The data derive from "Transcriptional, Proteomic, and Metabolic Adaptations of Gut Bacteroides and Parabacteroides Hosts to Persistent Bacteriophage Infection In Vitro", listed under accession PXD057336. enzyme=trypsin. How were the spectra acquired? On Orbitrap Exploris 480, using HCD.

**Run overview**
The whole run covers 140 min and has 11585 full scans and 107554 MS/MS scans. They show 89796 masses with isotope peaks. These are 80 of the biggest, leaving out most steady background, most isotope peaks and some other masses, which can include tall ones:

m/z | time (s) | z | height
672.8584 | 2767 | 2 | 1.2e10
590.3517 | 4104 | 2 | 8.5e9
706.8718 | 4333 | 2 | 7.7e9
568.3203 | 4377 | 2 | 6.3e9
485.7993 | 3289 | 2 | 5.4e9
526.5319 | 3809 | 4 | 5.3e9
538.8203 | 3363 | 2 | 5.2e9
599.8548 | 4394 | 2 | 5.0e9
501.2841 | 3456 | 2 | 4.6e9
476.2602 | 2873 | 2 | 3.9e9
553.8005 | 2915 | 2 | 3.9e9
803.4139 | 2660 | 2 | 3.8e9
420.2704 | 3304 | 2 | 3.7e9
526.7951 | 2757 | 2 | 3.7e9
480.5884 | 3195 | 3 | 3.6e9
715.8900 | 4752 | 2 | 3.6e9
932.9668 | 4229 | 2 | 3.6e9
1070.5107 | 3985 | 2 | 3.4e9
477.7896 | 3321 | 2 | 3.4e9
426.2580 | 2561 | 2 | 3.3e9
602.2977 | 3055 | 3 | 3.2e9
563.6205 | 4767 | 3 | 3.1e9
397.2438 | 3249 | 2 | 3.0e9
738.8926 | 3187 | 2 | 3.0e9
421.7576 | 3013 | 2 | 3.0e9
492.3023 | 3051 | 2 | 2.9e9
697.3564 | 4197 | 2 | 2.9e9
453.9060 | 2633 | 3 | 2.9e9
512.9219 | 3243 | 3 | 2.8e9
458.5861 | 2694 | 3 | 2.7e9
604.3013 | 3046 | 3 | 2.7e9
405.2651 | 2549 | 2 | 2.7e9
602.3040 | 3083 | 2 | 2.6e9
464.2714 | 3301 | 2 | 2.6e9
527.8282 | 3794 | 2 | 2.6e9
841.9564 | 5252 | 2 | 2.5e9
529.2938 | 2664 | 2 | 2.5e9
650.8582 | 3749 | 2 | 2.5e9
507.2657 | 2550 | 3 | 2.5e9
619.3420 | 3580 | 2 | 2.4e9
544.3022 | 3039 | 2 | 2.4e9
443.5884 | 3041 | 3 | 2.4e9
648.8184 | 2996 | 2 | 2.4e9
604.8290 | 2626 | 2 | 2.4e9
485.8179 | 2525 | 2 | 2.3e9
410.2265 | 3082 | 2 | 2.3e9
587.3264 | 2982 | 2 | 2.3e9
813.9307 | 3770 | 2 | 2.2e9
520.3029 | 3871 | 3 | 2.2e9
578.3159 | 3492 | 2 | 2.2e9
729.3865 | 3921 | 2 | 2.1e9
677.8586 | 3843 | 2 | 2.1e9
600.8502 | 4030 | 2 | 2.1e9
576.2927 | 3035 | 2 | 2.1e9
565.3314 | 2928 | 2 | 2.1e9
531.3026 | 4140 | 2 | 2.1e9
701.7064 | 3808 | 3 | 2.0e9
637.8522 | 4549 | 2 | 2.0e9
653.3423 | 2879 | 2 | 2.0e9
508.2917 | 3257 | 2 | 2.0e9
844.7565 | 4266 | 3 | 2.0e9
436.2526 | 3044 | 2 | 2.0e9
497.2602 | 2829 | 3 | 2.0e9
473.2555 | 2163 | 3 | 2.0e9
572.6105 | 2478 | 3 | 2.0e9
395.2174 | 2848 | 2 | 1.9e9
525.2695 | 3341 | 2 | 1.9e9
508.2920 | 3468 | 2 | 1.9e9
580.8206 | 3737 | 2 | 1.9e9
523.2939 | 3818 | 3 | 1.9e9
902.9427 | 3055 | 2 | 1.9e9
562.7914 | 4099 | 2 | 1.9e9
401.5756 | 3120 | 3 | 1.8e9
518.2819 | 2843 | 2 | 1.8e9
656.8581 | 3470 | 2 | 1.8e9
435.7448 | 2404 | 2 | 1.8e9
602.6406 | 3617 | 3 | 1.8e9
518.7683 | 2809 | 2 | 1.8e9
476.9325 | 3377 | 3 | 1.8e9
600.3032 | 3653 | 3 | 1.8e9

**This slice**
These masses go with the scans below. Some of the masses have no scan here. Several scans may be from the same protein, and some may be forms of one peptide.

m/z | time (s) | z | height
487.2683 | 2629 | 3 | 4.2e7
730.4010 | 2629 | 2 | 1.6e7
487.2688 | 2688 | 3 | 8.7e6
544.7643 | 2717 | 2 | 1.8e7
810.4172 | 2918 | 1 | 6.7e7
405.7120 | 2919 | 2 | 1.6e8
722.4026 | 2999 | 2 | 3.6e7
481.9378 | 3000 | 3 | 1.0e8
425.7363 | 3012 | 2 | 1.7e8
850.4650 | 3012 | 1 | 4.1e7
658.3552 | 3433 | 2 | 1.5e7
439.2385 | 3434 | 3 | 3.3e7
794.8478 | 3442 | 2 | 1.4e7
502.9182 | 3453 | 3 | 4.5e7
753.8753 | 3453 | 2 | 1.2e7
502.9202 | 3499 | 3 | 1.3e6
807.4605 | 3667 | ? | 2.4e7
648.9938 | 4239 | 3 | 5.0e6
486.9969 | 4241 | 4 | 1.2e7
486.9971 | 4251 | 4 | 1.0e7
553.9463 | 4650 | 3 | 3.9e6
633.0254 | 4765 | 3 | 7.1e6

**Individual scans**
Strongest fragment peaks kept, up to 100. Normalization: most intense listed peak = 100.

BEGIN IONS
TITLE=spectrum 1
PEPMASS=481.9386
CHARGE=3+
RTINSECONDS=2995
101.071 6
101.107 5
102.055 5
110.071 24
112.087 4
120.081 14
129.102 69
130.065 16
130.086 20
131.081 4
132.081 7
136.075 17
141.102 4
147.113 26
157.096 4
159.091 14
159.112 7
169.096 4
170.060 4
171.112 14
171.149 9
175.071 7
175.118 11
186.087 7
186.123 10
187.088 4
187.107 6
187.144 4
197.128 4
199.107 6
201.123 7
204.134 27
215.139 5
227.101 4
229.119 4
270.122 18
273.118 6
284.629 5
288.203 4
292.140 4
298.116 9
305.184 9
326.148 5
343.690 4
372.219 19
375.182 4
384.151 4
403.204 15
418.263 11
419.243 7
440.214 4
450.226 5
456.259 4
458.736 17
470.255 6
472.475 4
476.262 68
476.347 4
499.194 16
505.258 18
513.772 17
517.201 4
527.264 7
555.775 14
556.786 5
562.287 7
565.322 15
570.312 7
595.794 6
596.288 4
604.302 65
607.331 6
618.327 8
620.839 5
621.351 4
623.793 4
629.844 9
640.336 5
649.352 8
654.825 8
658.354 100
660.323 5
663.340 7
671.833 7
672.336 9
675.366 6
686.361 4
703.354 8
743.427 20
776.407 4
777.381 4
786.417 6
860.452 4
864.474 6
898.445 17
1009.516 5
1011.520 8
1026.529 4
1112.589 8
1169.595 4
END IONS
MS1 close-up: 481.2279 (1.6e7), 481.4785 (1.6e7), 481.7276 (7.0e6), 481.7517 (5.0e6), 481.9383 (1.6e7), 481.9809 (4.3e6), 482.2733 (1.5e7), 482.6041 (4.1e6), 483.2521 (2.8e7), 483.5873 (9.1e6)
Fragment ions:
147.113,y1 +K
204.134,y2 +G
305.184,y3 +T
418.263,y4 +L
860.452,y8
565.322,y10^2+ +LR
629.844,y11^2+ +E
658.354,y12^2+ +G
186.123,b2 +KG
456.259,b8^2+
1026.529,b9 +D
513.772,b9^2+
570.312,b10^2+ +L
620.839,b11^2+ +T
649.352,b12^2+ +G
129.102,y1-H2O
130.086,y1-NH3
187.107,y2-NH3
201.123,y4-NH3^2+
169.096,b2-NH3
1009.516,b9-NH3
505.258,b9-NH3^2+
101.107,a1
476.262,precursor-NH3^3+
102.055,imm E
112.087,imm R-NH3
Interpretation: KGELRPMVDLTGK
Conf.: almost certain, 99%
Alternative assignments: none close
Protein: Isoleucine--tRNA ligase (ileS, A0A6N2TT18, Bacteroides intestinalis)

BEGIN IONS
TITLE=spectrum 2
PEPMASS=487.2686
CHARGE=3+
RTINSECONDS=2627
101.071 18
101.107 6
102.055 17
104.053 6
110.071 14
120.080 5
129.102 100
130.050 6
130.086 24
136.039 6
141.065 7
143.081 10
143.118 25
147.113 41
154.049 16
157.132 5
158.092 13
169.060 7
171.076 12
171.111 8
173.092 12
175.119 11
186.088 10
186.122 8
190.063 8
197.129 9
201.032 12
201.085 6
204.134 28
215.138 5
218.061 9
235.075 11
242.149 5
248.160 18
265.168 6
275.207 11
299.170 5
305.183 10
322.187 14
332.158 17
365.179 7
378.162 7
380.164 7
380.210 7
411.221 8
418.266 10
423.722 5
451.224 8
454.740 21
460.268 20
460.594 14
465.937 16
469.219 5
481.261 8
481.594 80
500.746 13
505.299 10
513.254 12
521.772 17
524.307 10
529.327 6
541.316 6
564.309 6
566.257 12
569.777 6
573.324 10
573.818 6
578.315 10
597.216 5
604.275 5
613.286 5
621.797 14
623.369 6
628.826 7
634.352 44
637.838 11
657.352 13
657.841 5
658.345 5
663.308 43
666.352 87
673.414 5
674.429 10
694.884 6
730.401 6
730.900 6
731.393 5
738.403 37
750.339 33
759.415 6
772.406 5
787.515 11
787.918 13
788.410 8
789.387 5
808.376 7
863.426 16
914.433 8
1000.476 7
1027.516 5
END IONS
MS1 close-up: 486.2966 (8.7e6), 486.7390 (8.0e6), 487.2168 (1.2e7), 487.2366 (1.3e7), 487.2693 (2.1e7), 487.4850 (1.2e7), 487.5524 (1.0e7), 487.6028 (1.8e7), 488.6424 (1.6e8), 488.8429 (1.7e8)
Against scan 1, this peptide measures about 15.99 Da heavier. The peaks in common include scan 1's b2, y1, y2, y3 and y4. Moved by the same mass, divided by the ion's charge: that scan's b9^2+ to 521.772, b10^2+ to 578.315, b11^2+ to 628.826, b12^2+ to 657.352, y10^2+ to 573.324.
Fragment ions:
147.113,y1 +K
204.134,y2 +G
305.183,y3 +T
418.266,y4 +L
573.324,y10^2+
637.838,y11^2+ +E
666.352,y12^2+ +G
186.122,b2 +KG
521.772,b9^2+
578.315,b10^2+ +L
628.826,b11^2+ +T
657.352,b12^2+ +G
129.102,y1-H2O
130.086,y1-NH3
564.309,y10-H2O^2+
634.352,y12-CH4SO^2+
657.841,y12-NH3^2+
411.221,b4-NH3
513.254,b9-NH3^2+
101.107,a1
465.937,precursor-CH4SO^3+
481.261,precursor-H2O^3+
481.594,precursor-NH3^3+
730.401,precursor^2+
102.055,imm E
104.053,imm M
658.345,y12-NH3^2+ iso1
730.900,precursor^2+ iso1
Interpretation: KGELRPM[+15.9949]VDLTGK
Conf.: almost certain, 99%
Alternative assignments: none close
Protein: Isoleucine--tRNA ligase (ileS, A0A6N2TT18, Bacteroides intestinalis)

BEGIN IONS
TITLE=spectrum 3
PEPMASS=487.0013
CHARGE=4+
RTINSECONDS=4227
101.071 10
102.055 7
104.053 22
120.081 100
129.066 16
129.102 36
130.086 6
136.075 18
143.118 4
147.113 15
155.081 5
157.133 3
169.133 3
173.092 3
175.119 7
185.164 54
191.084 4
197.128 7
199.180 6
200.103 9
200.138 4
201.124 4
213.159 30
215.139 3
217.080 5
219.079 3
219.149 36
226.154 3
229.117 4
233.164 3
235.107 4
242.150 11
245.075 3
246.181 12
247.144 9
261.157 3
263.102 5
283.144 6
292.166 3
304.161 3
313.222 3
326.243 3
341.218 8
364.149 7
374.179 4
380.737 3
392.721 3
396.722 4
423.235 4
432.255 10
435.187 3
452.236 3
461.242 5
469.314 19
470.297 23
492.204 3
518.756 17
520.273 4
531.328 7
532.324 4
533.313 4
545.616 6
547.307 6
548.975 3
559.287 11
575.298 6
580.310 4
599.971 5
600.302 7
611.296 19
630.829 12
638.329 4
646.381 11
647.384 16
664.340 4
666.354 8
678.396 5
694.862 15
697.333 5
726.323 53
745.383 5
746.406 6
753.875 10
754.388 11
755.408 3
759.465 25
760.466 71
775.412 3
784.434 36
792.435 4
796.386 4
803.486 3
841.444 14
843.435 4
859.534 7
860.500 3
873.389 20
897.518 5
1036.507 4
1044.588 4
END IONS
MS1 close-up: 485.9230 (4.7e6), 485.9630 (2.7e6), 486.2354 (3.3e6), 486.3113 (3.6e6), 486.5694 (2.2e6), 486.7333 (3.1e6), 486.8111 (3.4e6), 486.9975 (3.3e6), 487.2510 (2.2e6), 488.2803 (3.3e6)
Fragment ions:
175.119,y1 +R
304.161,y2 +E
432.255,y3 +K
531.328,y4 +V
678.396,y5 +F
792.435,y6 +N
396.722,y6^2+
461.242,y7^2+ +E
1036.507,y8 +D
518.756,y8^2+
575.298,y9^2+ +L
697.333,y11^2+ +DE
753.875,y12^2+ +L
545.616,y13^3+ +K
599.971,y14^3+ +Y
796.386,b6
775.412,y6-NH3
452.236,y7-H2O^2+
283.144,a2
520.273,internal YKLD
102.055,imm E
120.081,imm F
136.075,imm Y
600.302,y14^3+ iso1
Interpretation: FYKLDELDENFVKER
Conf.: highly likely, 90%
Alternative assignments: none close
Protein: Isoleucine--tRNA ligase (ileS, A0A6N2TT18, Bacteroides intestinalis)
Further peaks fit a co-eluting peptide: AGATDFIPKPWEK, charge 3, m/z 487.26; its peaks: b2 129.066, y1 147.113, b3 200.103, y4 559.287, y6 784.434, y7 897.518, y8 1044.588

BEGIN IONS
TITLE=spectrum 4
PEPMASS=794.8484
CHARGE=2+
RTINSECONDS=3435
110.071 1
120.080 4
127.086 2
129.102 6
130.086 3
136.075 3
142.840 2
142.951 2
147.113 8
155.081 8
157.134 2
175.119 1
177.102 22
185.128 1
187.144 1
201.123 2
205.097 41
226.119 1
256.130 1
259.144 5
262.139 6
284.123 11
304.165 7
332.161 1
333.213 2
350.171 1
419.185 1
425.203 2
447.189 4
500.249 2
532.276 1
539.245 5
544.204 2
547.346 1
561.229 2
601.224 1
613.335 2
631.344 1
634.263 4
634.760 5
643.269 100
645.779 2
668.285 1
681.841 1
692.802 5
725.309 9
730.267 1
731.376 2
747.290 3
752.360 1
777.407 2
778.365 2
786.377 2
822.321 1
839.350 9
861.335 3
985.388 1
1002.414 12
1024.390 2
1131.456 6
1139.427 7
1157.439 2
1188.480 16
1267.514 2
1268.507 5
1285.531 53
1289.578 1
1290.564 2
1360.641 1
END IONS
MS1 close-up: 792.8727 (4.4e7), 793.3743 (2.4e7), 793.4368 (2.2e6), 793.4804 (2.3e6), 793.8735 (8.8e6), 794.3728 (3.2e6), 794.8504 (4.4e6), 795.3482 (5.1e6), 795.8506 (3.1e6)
Fragment ions:
147.113,y1 +K
262.139,y2 +D
425.203,y3 +Y
539.245,y4 +N
668.285,y5 +E
725.309,y6 +G
839.350,y7 +N
1002.414,y8 +Y
1131.456,y9 +E
1188.480,y10 +G
1285.531,y11 +P
643.269,y11^2+
692.802,y12^2+ +V
205.097,b2 +GF
304.165,b3 +V
129.102,y1-H2O
130.086,y1-NH3
822.321,y7-NH3
985.388,y8-NH3
1267.514,y11-H2O
1268.507,y11-NH3
634.263,y11-H2O^2+
634.760,y11-NH3^2+
177.102,a2
127.086,internal PG-CO
155.081,internal PG
284.123,internal PGE
447.189,internal PGEY
561.229,internal PGEYN
120.080,imm F
136.075,imm Y
Interpretation: GFVPGEYNGENYDK
Conf.: almost certain, 99%
Alternative assignments: none close
Protein: Isoleucine--tRNA ligase (ileS, A0A6N2TT18, Bacteroides intestinalis)

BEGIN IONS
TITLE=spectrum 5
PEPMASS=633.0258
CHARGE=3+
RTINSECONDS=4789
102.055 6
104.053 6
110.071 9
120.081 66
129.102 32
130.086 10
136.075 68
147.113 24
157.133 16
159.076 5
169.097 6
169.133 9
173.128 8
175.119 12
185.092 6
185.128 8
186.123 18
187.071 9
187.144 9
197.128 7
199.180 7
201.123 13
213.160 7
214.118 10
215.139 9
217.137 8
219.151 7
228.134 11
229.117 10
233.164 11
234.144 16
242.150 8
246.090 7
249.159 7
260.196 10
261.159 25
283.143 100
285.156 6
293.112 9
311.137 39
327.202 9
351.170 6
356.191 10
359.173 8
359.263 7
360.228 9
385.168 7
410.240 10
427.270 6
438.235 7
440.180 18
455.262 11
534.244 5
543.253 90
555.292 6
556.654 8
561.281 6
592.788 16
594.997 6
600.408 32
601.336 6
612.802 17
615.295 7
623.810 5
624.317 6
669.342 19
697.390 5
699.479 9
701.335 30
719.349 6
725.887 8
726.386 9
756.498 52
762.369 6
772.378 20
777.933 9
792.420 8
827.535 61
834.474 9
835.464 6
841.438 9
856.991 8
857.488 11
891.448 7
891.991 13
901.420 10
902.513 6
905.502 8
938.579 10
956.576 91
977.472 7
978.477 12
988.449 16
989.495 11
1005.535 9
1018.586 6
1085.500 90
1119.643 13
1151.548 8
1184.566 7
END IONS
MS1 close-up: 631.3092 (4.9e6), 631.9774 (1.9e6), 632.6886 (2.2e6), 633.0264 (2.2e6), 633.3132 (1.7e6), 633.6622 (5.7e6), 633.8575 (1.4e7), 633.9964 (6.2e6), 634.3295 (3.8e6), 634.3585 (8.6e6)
Fragment ions:
147.113,y1 +K
234.144,y2 +S
902.513,y8
777.933,y13^2+
834.474,y14^2+ +L
556.654,y14^3+
891.991,y15^2+ +D
594.997,y15^3+
229.117,b2 +ID
555.292,b9^2+
612.802,b10^2+ +D
669.342,b11^2+ +I
725.887,b12^2+ +I
129.102,y1-H2O
130.086,y1-NH3
215.139,y4-NH3^2+
201.123,a2
110.071,imm H
136.075,imm Y
726.386,b12^2+ iso1
Interpretation: IDLHRPYVDDIILVSK via the M+1 peak
Conf.: almost certain, 98%
Alternative assignments: none close
Protein: Isoleucine--tRNA ligase (ileS, A0A6N2TT18, Bacteroides intestinalis)

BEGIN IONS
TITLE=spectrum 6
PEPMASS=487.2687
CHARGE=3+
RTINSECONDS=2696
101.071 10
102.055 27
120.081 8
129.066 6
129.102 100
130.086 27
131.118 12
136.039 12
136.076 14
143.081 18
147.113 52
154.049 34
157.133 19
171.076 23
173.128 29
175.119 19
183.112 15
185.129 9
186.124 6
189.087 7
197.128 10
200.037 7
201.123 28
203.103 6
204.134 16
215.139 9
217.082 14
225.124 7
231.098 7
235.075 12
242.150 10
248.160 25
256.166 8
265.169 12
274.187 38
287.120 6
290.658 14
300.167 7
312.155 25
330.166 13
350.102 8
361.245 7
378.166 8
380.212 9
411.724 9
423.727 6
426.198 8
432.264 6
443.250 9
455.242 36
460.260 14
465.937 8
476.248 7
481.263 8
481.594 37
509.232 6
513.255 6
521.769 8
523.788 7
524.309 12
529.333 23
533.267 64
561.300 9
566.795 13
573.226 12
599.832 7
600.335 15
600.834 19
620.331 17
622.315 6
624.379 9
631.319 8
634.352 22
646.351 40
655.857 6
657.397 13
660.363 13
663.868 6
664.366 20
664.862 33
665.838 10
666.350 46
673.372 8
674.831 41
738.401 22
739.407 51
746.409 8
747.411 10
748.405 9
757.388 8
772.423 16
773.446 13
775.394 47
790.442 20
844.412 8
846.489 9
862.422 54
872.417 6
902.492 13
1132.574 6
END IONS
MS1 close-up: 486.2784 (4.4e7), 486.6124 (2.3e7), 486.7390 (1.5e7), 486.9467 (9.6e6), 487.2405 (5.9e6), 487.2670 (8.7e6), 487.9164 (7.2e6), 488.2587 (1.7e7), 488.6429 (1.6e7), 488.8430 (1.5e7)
The same precursor as scan 2. Shared peaks include that scan's b2, b9^2+, y1, y2 and y12^2+.
Fragment ions:
147.113,y1 +K
204.134,y2 +G
666.350,y12^2+
186.124,b2 +KG
521.769,b9^2+
129.102,y1-H2O
130.086,y1-NH3
201.123,y4-NH3^2+
634.352,y12-CH4SO^2+
664.366,b6-NH3
513.255,b9-NH3^2+
620.331,b11-NH3^2+
465.937,precursor-CH4SO^3+
481.263,precursor-H2O^3+
481.594,precursor-NH3^3+
102.055,imm E
Interpretation: KGELRPM[+15.9949]VDLTGK
Conf.: highly likely, 90%
Alternative assignments: none close
Protein: Isoleucine--tRNA ligase (ileS, A0A6N2TT18, Bacteroides intestinalis)
Further peaks fit a co-eluting peptide: SM[+15.9949]DVYITK, charge 2, m/z 486.74; its peaks: b2 235.075, y2 248.160, b3 350.102, y3 361.245, y4 524.309, y6 738.401

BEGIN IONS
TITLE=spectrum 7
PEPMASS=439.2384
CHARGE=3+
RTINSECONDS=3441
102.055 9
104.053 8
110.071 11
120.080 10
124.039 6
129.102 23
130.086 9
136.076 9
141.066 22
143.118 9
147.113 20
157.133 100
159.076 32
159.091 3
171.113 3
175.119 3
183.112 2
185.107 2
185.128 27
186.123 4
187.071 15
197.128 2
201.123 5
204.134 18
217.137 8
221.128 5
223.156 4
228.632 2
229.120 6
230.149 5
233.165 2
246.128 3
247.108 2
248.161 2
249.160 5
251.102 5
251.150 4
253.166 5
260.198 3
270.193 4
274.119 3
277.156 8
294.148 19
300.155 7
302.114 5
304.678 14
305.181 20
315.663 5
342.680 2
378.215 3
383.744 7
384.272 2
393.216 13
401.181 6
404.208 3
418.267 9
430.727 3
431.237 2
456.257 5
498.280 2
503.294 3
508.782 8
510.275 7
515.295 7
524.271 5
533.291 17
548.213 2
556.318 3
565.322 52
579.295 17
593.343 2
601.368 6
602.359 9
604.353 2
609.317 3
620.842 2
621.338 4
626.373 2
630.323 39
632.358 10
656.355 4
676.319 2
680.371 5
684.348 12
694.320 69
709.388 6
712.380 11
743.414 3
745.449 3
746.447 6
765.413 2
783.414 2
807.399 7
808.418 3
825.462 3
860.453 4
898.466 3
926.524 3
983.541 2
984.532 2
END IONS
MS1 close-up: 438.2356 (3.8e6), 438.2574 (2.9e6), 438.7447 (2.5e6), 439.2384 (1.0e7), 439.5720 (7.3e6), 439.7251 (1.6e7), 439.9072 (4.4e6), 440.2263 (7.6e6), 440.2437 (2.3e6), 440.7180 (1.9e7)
Compared with scan 1, the neutral mass is about 128.10 Da lighter. The peaks in common include scan 1's y1, y2, y3, y4, y8 and y10^2+.
Fragment ions:
147.113,y1 +K
204.134,y2 +G
305.181,y3 +T
418.267,y4 +L
533.291,y5 +D
632.358,y6 +V
860.453,y8 +PM
430.727,y8^2+
508.782,y9^2+ +R
565.322,y10^2+ +L
187.071,b2 +GE
300.155,b3 +L
456.257,b4 +R
228.632,b4^2+
277.156,b5^2+ +P
684.348,b6 +M
342.680,b6^2+
783.414,b7 +V
129.102,y1-H2O
130.086,y1-NH3
186.123,y2-H2O
201.123,y4-NH3^2+
556.318,y10-H2O^2+
620.842,y11-H2O^2+
621.338,y11-NH3^2+
765.413,b7-H2O
159.076,a2
656.355,a6
102.055,imm E
104.053,imm M
Interpretation: GELRPMVDLTGK
Conf.: almost certain, 99%
Alternative assignments: none close
Protein: Isoleucine--tRNA ligase (ileS, A0A6N2TT18, Bacteroides intestinalis)

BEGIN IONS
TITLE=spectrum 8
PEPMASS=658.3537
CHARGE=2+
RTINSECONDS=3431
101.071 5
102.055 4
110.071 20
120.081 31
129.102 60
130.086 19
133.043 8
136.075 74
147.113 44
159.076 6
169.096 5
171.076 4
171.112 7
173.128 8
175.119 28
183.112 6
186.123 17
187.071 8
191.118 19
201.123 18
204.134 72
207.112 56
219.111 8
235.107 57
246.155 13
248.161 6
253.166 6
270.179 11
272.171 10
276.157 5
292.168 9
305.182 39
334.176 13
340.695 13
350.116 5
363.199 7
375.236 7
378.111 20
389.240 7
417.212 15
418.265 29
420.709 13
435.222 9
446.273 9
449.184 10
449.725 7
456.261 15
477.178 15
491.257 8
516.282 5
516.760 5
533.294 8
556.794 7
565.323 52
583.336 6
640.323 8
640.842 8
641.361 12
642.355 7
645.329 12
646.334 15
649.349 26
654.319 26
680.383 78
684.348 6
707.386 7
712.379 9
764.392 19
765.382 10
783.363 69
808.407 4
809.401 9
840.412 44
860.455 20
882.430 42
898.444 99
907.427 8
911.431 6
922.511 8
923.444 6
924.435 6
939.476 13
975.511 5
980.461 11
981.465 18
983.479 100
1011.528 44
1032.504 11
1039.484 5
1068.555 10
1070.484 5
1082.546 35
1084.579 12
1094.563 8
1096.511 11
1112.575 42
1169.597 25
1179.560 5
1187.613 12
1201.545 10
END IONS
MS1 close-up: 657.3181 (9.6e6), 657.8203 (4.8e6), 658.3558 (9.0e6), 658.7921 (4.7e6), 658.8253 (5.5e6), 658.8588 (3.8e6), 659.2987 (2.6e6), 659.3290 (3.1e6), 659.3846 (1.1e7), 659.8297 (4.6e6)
Same neutral mass as scan 7, at another charge and at about the same time. Recurring here: that scan's b6, y1, y2, y3, y4, y5, y8 and y10^2+.
Fragment ions:
147.113,y1 +K
204.134,y2 +G
305.182,y3 +T
418.265,y4 +L
533.294,y5 +D
860.455,y8 +PMV
565.323,y10^2+ +LR
187.071,b2 +GE
684.348,b6
898.444,b8 +VD
449.725,b8^2+
1011.528,b9 +L
1112.575,b10 +T
556.794,b10^2+
1169.597,b11 +G
129.102,y1-H2O
130.086,y1-NH3
186.123,y2-H2O
1094.563,b10-H2O
159.076,a2
1084.579,a10
649.349,precursor-H2O^2+
102.055,imm E
Interpretation: GELRPMVDLTGK
Conf.: almost certain, 99%
Alternative assignments: none close
Protein: Isoleucine--tRNA ligase (ileS, A0A6N2TT18, Bacteroides intestinalis)
Further peaks fit a co-eluting peptide: SFVTVEYQSTR, charge 2, m/z 658.83; its peaks: y1 175.119, b2 235.107, b3 334.176, y3 363.199, b4 435.222, y4 491.257, y5 654.319, y6 783.363, y7 882.430, y8 983.479, y9 1082.546

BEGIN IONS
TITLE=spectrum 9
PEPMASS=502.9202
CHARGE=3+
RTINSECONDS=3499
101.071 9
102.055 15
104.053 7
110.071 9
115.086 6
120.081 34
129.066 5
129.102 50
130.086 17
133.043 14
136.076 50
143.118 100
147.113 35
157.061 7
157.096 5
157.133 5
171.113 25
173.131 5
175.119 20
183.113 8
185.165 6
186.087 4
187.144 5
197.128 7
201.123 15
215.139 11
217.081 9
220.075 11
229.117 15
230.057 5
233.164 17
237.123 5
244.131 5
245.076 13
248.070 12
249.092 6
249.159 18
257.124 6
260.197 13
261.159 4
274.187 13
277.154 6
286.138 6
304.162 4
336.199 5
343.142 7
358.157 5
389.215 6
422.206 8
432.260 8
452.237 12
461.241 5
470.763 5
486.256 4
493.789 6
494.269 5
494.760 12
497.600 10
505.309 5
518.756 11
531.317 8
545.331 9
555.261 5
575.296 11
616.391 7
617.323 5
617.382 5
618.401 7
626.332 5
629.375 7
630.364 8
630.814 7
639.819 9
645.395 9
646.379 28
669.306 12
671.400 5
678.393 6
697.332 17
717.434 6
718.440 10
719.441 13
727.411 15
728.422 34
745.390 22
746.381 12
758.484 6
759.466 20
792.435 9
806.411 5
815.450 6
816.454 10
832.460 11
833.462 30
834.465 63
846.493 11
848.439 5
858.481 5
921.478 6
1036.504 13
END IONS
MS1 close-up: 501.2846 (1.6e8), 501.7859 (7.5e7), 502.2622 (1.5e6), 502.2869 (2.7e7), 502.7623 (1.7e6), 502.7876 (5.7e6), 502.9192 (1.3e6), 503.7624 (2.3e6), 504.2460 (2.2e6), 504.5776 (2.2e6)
Compared with scan 3, this peptide measures about 438.24 Da lighter. Recurring here: that scan's y3, y5, y6, y7^2+, y8, y8^2+, y9^2+ and y11^2+. Moved by the same mass: scan 3's b6 to 358.157 (b3 here).
Fragment ions:
175.119,y1 +R
304.162,y2 +E
432.260,y3 +K
678.393,y5 +FV
792.435,y6 +N
921.478,y7 +E
461.241,y7^2+
1036.504,y8 +D
518.756,y8^2+
575.296,y9^2+ +L
639.819,y10^2+ +E
697.332,y11^2+ +D
229.117,b2 +LD
358.157,b3 +E
452.237,y7-H2O^2+
630.814,y10-H2O^2+
201.123,a2
102.055,imm E
120.081,imm F
Interpretation: LDELDENFVKER
Conf.: almost certain, 99%
Alternative assignments: none close
Protein: Isoleucine--tRNA ligase (ileS, A0A6N2TT18, Bacteroides intestinalis)

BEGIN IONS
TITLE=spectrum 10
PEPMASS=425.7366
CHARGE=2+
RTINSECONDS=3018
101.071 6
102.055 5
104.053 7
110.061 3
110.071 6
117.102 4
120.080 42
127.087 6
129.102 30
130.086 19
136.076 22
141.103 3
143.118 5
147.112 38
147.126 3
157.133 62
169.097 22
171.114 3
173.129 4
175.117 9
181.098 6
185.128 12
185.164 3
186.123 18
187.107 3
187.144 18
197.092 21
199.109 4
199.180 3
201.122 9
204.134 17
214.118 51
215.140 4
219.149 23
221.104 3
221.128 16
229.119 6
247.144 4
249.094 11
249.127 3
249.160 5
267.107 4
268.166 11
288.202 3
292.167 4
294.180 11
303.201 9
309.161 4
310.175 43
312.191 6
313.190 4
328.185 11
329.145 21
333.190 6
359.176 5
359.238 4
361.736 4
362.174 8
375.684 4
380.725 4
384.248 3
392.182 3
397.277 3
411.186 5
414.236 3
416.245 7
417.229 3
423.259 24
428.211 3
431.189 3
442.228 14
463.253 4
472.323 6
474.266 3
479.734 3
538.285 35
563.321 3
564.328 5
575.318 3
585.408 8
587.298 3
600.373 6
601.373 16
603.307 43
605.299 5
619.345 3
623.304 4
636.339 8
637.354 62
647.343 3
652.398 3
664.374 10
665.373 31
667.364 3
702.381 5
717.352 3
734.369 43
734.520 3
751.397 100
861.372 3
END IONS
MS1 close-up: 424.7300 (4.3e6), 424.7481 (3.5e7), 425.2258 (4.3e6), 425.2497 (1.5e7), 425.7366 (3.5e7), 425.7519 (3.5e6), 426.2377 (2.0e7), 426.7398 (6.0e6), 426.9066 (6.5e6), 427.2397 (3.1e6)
Fragment ions:
147.112,y1 +K
310.175,y2 +Y
423.259,y3 +L
538.285,y4 +D
637.354,y5 +V
751.397,y6 +N
214.118,b2 +VN
313.190,b3 +V
428.211,b4 +D
129.102,y1-H2O
130.086,y1-NH3
292.167,y2-H2O
619.345,y5-H2O
734.369,y6-NH3
197.092,b2-NH3
411.186,b4-NH3
186.123,a2
201.122,internal DL-CO
229.119,internal DL
328.185,internal VDL
329.145,internal NVD
392.182,internal DLY
442.228,internal NVDL
136.076,imm Y
Interpretation: VNVDLYK
Conf.: almost certain, 99%
Alternative assignments: none close
Protein: Isoleucine--tRNA ligase (ileS, A0A6N2TT18, Bacteroides intestinalis)

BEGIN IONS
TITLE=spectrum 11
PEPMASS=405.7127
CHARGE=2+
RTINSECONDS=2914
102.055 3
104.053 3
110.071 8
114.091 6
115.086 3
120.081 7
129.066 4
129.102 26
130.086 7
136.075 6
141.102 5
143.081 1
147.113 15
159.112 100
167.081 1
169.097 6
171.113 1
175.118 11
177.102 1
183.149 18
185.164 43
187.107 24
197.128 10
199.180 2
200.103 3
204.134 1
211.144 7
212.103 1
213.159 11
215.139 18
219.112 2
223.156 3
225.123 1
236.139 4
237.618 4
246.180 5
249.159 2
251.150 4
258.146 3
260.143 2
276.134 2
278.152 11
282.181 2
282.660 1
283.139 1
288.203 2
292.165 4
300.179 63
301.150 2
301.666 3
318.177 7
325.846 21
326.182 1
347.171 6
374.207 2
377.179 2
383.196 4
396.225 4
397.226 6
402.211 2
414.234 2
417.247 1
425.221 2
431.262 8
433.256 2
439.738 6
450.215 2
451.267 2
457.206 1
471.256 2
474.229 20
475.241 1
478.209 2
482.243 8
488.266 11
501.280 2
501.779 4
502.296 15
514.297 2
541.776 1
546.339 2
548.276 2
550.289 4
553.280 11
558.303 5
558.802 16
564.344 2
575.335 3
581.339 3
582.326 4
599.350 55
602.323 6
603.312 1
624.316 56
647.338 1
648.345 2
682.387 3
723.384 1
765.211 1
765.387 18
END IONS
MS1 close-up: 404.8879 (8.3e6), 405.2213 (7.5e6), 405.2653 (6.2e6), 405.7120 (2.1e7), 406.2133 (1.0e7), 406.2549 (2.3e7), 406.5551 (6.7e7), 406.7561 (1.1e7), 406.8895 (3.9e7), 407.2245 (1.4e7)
Fragment ions:
147.113,y1 +K
278.152,y2 +M
425.221,y3 +F
482.243,y4 +G
553.280,y5 +A
624.316,y6 +A
723.384,y7 +V
187.107,b2 +SV
258.146,b3 +A
129.102,y1-H2O
130.086,y1-NH3
260.143,y2-H2O
169.097,b2-H2O
159.112,a2
200.103,internal AAG
276.134,internal AGF
347.171,internal AAGF
104.053,imm M
120.081,imm F
Interpretation: SVAAGFMK
Conf.: almost certain, 99%
Alternative assignments: none close
Protein: Isoleucine--tRNA ligase (ileS, A0A6N2TT18, Bacteroides intestinalis)
Further peaks fit a co-eluting peptide: VIPALNGK, charge 2, m/z 406.25; its peaks: y2 204.134, b2 213.159, y3 318.177, y4 431.262, y5 502.296, y6 599.350

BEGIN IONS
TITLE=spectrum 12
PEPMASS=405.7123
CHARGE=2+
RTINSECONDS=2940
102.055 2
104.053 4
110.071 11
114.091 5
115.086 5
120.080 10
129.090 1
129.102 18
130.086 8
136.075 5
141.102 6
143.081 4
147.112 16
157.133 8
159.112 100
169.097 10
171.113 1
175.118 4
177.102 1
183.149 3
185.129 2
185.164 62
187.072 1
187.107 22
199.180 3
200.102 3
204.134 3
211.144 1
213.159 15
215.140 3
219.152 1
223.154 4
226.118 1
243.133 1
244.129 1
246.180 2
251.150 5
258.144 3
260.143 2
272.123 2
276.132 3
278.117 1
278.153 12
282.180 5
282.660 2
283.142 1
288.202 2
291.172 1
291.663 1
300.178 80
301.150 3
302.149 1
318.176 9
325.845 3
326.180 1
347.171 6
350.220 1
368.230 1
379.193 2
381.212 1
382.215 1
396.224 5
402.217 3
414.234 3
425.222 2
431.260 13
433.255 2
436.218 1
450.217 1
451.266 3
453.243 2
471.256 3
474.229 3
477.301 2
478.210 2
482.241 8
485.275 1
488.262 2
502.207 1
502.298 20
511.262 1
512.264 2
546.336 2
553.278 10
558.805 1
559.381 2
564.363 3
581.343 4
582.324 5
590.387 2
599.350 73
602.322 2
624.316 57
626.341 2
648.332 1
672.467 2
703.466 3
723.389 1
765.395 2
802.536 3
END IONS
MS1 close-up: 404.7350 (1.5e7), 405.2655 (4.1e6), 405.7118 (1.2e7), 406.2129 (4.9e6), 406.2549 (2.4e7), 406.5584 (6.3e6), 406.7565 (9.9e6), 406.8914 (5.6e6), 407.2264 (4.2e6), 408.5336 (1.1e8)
Same precursor as scan 11 and at about the same time. Recurring here: that scan's b3, y1, y2, y3, y4, y5, y6 and y7.
Fragment ions:
147.112,y1 +K
278.153,y2 +M
425.222,y3 +F
482.241,y4 +G
553.278,y5 +A
624.316,y6 +A
723.389,y7 +V
187.107,b2 +SV
258.144,b3 +A
129.102,y1-H2O
130.086,y1-NH3
260.143,y2-H2O
169.097,b2-H2O
159.112,a2
200.102,internal AAG
276.132,internal AGF
347.171,internal AAGF
104.053,imm M
120.080,imm F
Interpretation: SVAAGFMK
Conf.: almost certain, 99%
Alternative assignments: none close
Protein: Isoleucine--tRNA ligase (ileS, A0A6N2TT18, Bacteroides intestinalis)
Further peaks fit a co-eluting peptide: HLVTIVK, charge 2, m/z 405.26; its peaks: y2 246.180, b2 251.150, b3 350.220, b4 451.266, y5 559.381, y6 672.467

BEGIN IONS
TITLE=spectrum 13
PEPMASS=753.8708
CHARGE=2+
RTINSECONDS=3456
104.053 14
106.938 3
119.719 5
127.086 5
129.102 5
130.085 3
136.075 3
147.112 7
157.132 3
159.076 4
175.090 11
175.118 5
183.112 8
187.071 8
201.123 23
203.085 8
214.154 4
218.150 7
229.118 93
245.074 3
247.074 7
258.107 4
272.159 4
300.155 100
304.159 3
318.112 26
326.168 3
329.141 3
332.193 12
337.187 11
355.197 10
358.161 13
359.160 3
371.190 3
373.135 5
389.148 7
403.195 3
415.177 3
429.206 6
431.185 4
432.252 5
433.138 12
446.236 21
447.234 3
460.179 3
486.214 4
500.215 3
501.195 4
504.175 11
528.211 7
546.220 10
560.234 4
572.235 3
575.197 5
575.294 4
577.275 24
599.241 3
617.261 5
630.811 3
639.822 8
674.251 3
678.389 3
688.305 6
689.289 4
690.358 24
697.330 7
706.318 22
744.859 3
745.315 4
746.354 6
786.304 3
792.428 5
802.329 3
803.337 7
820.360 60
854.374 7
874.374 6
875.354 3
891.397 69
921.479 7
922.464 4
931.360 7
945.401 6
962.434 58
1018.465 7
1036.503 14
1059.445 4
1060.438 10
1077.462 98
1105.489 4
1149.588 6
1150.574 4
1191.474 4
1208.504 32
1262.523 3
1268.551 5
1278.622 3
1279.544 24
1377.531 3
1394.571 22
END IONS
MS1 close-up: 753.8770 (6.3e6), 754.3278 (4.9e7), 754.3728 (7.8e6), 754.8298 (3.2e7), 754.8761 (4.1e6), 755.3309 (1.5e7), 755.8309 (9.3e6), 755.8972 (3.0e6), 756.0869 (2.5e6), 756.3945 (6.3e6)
The same neutral mass as scan 9, at another charge. The peaks in common include scan 9's y3, y5, y6, y7, y8, y9^2+, y10^2+ and y11^2+.
Fragment ions:
175.118,y1 +R
304.159,y2 +E
432.252,y3 +K
678.389,y5 +FV
792.428,y6 +N
921.479,y7 +E
1036.503,y8 +D
1149.588,y9 +L
575.294,y9^2+
1278.622,y10 +E
639.822,y10^2+
697.330,y11^2+ +D
229.118,b2 +LD
358.161,b3 +E
630.811,y10-H2O^2+
201.123,a2
744.859,precursor-H2O^2+
Interpretation: LDELDENFVKER
Conf.: almost certain, 99%
Alternative assignments: none close
Protein: Isoleucine--tRNA ligase (ileS, A0A6N2TT18, Bacteroides intestinalis)
Further peaks fit a co-eluting peptide: IDAMDAANEMNNAK, charge 2, m/z 754.33; its peaks: y1 147.112, y2 218.150, b3 300.155, y3 332.193, y4 446.236, b5 546.220, y5 577.275, b6 617.261, y6 706.318, y7 820.360, y8 891.397, y9 962.434, y10 1077.462, y11 1208.504

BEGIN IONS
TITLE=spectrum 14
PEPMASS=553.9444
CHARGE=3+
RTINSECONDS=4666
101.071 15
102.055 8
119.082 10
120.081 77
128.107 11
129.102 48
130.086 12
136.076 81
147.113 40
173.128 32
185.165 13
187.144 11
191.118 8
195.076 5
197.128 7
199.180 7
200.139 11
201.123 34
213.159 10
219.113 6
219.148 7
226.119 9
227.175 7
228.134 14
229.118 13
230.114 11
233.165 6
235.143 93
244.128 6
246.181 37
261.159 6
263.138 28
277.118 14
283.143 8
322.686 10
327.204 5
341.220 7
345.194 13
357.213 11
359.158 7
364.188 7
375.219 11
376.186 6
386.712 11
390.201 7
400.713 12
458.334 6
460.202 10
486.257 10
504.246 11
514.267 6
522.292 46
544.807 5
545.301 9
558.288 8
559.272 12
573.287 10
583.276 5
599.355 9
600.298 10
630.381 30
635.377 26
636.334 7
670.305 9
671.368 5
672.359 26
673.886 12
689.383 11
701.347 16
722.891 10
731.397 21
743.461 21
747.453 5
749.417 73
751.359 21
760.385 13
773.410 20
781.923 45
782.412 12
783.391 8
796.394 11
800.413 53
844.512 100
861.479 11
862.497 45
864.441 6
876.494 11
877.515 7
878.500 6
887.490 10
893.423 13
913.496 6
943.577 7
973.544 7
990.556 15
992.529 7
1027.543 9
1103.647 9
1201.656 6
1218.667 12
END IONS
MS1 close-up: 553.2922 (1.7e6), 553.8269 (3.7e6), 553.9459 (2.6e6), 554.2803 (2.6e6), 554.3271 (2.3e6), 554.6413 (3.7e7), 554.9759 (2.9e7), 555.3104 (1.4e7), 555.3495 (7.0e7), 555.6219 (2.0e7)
Fragment ions:
147.113,y1 +K
246.181,y2 +V
197.128,y3^2+ +F
636.334,y5 +EN
751.359,y6 +D
376.186,y6^2+
864.441,y7 +L
796.394,b6
129.102,y1-H2O
130.086,y1-NH3
283.143,a2
102.055,imm E
120.081,imm F
136.076,imm Y
Interpretation: FYKLDELDENFVK
Conf.: almost certain, 99%
Alternative assignments: none close
Protein: Isoleucine--tRNA ligase (ileS, A0A6N2TT18, Bacteroides intestinalis)
Further peaks fit a co-eluting peptide: VTDKDIQINIFEVK, charge 3, m/z 554.64; its peaks: b2 201.123, y4 522.292, b5 559.272, y5 635.377, b6 672.359, y6 749.417, b7 800.413, y7 862.497, b8 913.496, y8 990.556, b9 1027.543, y9 1103.647, y10 1218.667

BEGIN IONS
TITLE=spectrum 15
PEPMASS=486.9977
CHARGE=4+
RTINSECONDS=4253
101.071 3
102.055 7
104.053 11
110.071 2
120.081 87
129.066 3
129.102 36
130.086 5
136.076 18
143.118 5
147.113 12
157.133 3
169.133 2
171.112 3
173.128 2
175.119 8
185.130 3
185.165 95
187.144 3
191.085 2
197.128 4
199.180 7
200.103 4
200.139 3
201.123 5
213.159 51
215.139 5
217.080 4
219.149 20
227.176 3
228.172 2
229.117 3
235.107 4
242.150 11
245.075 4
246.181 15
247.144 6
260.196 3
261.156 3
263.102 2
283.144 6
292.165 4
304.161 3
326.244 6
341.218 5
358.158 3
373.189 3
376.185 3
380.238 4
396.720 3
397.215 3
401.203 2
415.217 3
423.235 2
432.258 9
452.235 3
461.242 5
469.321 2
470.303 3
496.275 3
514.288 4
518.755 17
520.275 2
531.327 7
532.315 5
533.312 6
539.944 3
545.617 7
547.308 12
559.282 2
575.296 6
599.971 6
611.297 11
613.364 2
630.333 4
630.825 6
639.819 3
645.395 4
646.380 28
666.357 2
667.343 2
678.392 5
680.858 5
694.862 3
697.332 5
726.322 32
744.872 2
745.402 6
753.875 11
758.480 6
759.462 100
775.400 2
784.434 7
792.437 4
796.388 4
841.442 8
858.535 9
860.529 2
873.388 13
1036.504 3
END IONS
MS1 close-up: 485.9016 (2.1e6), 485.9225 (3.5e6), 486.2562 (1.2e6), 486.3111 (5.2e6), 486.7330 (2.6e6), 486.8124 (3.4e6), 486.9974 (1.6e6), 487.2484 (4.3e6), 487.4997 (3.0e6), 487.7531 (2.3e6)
Same precursor as scan 3 and at about the same time. Recurring here: that scan's y7^2+, y8, y8^2+, y9^2+, y11^2+, y12^2+, y13^3+ and y14^3+.
Fragment ions:
175.119,y1 +R
304.161,y2 +E
432.258,y3 +K
531.327,y4 +V
678.392,y5 +F
792.437,y6 +N
396.720,y6^2+
461.242,y7^2+ +E
1036.504,y8 +D
518.755,y8^2+
575.296,y9^2+ +L
639.819,y10^2+ +E
697.332,y11^2+ +D
753.875,y12^2+ +L
545.617,y13^3+ +K
599.971,y14^3+ +Y
667.343,b5
796.388,b6 +E
452.235,y7-H2O^2+
744.872,y12-H2O^2+
283.144,a2
358.158,internal LDE
520.275,internal YKLD
102.055,imm E
120.081,imm F
136.076,imm Y
Interpretation: FYKLDELDENFVKER
Conf.: almost certain, 99%
Alternative assignments: none close
Protein: Isoleucine--tRNA ligase (ileS, A0A6N2TT18, Bacteroides intestinalis)
Further peaks fit a co-eluting peptide: LVLVDSVVK, charge 2, m/z 486.31; its peaks: y1 147.113, b2 213.159, y2 246.181, b3 326.244, y5 547.308, y6 646.380, y7 759.462

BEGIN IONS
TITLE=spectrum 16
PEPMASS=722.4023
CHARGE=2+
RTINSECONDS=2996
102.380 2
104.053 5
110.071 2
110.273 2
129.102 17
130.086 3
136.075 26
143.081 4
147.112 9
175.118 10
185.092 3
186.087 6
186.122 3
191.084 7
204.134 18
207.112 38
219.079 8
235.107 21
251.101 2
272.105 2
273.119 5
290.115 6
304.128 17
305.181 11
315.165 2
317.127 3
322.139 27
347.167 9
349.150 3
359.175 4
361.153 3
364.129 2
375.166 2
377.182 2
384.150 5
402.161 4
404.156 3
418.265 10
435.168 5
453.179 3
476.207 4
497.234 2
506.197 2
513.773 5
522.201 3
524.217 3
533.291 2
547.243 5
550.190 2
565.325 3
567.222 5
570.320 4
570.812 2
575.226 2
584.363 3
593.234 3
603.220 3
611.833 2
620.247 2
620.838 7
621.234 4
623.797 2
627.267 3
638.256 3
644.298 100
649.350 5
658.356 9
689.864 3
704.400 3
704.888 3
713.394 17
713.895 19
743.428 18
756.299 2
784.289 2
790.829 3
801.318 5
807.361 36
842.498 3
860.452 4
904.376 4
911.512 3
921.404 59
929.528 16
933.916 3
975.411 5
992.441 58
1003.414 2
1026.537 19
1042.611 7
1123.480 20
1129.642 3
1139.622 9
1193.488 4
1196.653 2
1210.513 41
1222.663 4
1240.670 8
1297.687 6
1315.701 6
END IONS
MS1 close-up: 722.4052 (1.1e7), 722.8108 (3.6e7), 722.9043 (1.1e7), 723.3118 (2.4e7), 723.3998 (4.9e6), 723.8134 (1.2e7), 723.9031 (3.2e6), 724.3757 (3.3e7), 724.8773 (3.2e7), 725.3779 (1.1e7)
The same neutral mass as scan 1, at another charge and at about the same time. Shared peaks include scan 1's b12^2+, y1, y2, y3, y4, y8, y10^2+ and y12^2+.
Fragment ions:
147.112,y1 +K
204.134,y2 +G
305.181,y3 +T
418.265,y4 +L
533.291,y5 +D
860.452,y8 +PMV
1129.642,y10 +LR
565.325,y10^2+
1315.701,y12 +GE
658.356,y12^2+
186.122,b2 +KG
315.165,b3 +E
911.512,b8
1026.537,b9 +D
513.773,b9^2+
1139.622,b10 +L
570.320,b10^2+
1240.670,b11 +T
620.838,b11^2+
1297.687,b12 +G
649.350,b12^2+
129.102,y1-H2O
130.086,y1-NH3
1222.663,b11-H2O
611.833,b11-H2O^2+
713.394,precursor-H2O^2+
713.895,precursor-NH3^2+
104.053,imm M
Interpretation: KGELRPMVDLTGK
Conf.: almost certain, 99%
Alternative assignments: none close
Protein: Isoleucine--tRNA ligase (ileS, A0A6N2TT18, Bacteroides intestinalis)
Further peaks fit a co-eluting peptide: AYSMANYPAEGDR, charge 2, m/z 722.81; its peaks: y1 175.118, b2 235.107, b3 322.139, y3 347.167, b4 453.179, y4 476.207, b5 524.217, y5 547.243, b6 638.256, y6 644.298, b7 801.318, y7 807.361, y8 921.404, y9 992.441, y10 1123.480, y11 1210.513

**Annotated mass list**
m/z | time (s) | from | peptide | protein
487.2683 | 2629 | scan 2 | KGELRPM[+15.9949]VDLTGK | ileS
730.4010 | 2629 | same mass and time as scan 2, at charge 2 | KGELRPM[+15.9949]VDLTGK | ileS
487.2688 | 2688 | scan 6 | KGELRPM[+15.9949]VDLTGK | ileS
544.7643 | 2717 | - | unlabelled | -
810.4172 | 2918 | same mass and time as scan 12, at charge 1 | SVAAGFMK | ileS
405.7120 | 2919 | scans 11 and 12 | SVAAGFMK | ileS
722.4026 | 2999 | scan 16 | KGELRPMVDLTGK | ileS
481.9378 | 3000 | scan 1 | KGELRPMVDLTGK | ileS
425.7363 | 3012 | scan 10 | VNVDLYK | ileS
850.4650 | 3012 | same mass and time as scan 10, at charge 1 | VNVDLYK | ileS
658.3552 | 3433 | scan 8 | GELRPMVDLTGK | ileS
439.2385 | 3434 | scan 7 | GELRPMVDLTGK | ileS
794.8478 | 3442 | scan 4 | GFVPGEYNGENYDK | ileS
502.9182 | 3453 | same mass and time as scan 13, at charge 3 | LDELDENFVKER | ileS
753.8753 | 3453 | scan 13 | LDELDENFVKER | ileS
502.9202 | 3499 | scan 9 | LDELDENFVKER | ileS
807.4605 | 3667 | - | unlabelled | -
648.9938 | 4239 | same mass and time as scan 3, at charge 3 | FYKLDELDENFVKER | ileS
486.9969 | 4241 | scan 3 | FYKLDELDENFVKER | ileS
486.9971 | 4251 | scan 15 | FYKLDELDENFVKER | ileS
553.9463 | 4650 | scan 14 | FYKLDELDENFVK | ileS
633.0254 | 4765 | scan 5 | IDLHRPYVDDIILVSK via the M+1 peak | ileS

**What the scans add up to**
- Scans 1, 2, 3, 4, 5, 6, 7, 8, 9, 10, 11, 12, 13, 14, 15 and 16: 9 peptides of Isoleucine--tRNA ligase (ileS, A0A6N2TT18, Bacteroides intestinalis). These scans cover residues 378-412, 555-562 and 570-599 of its 1141 residues.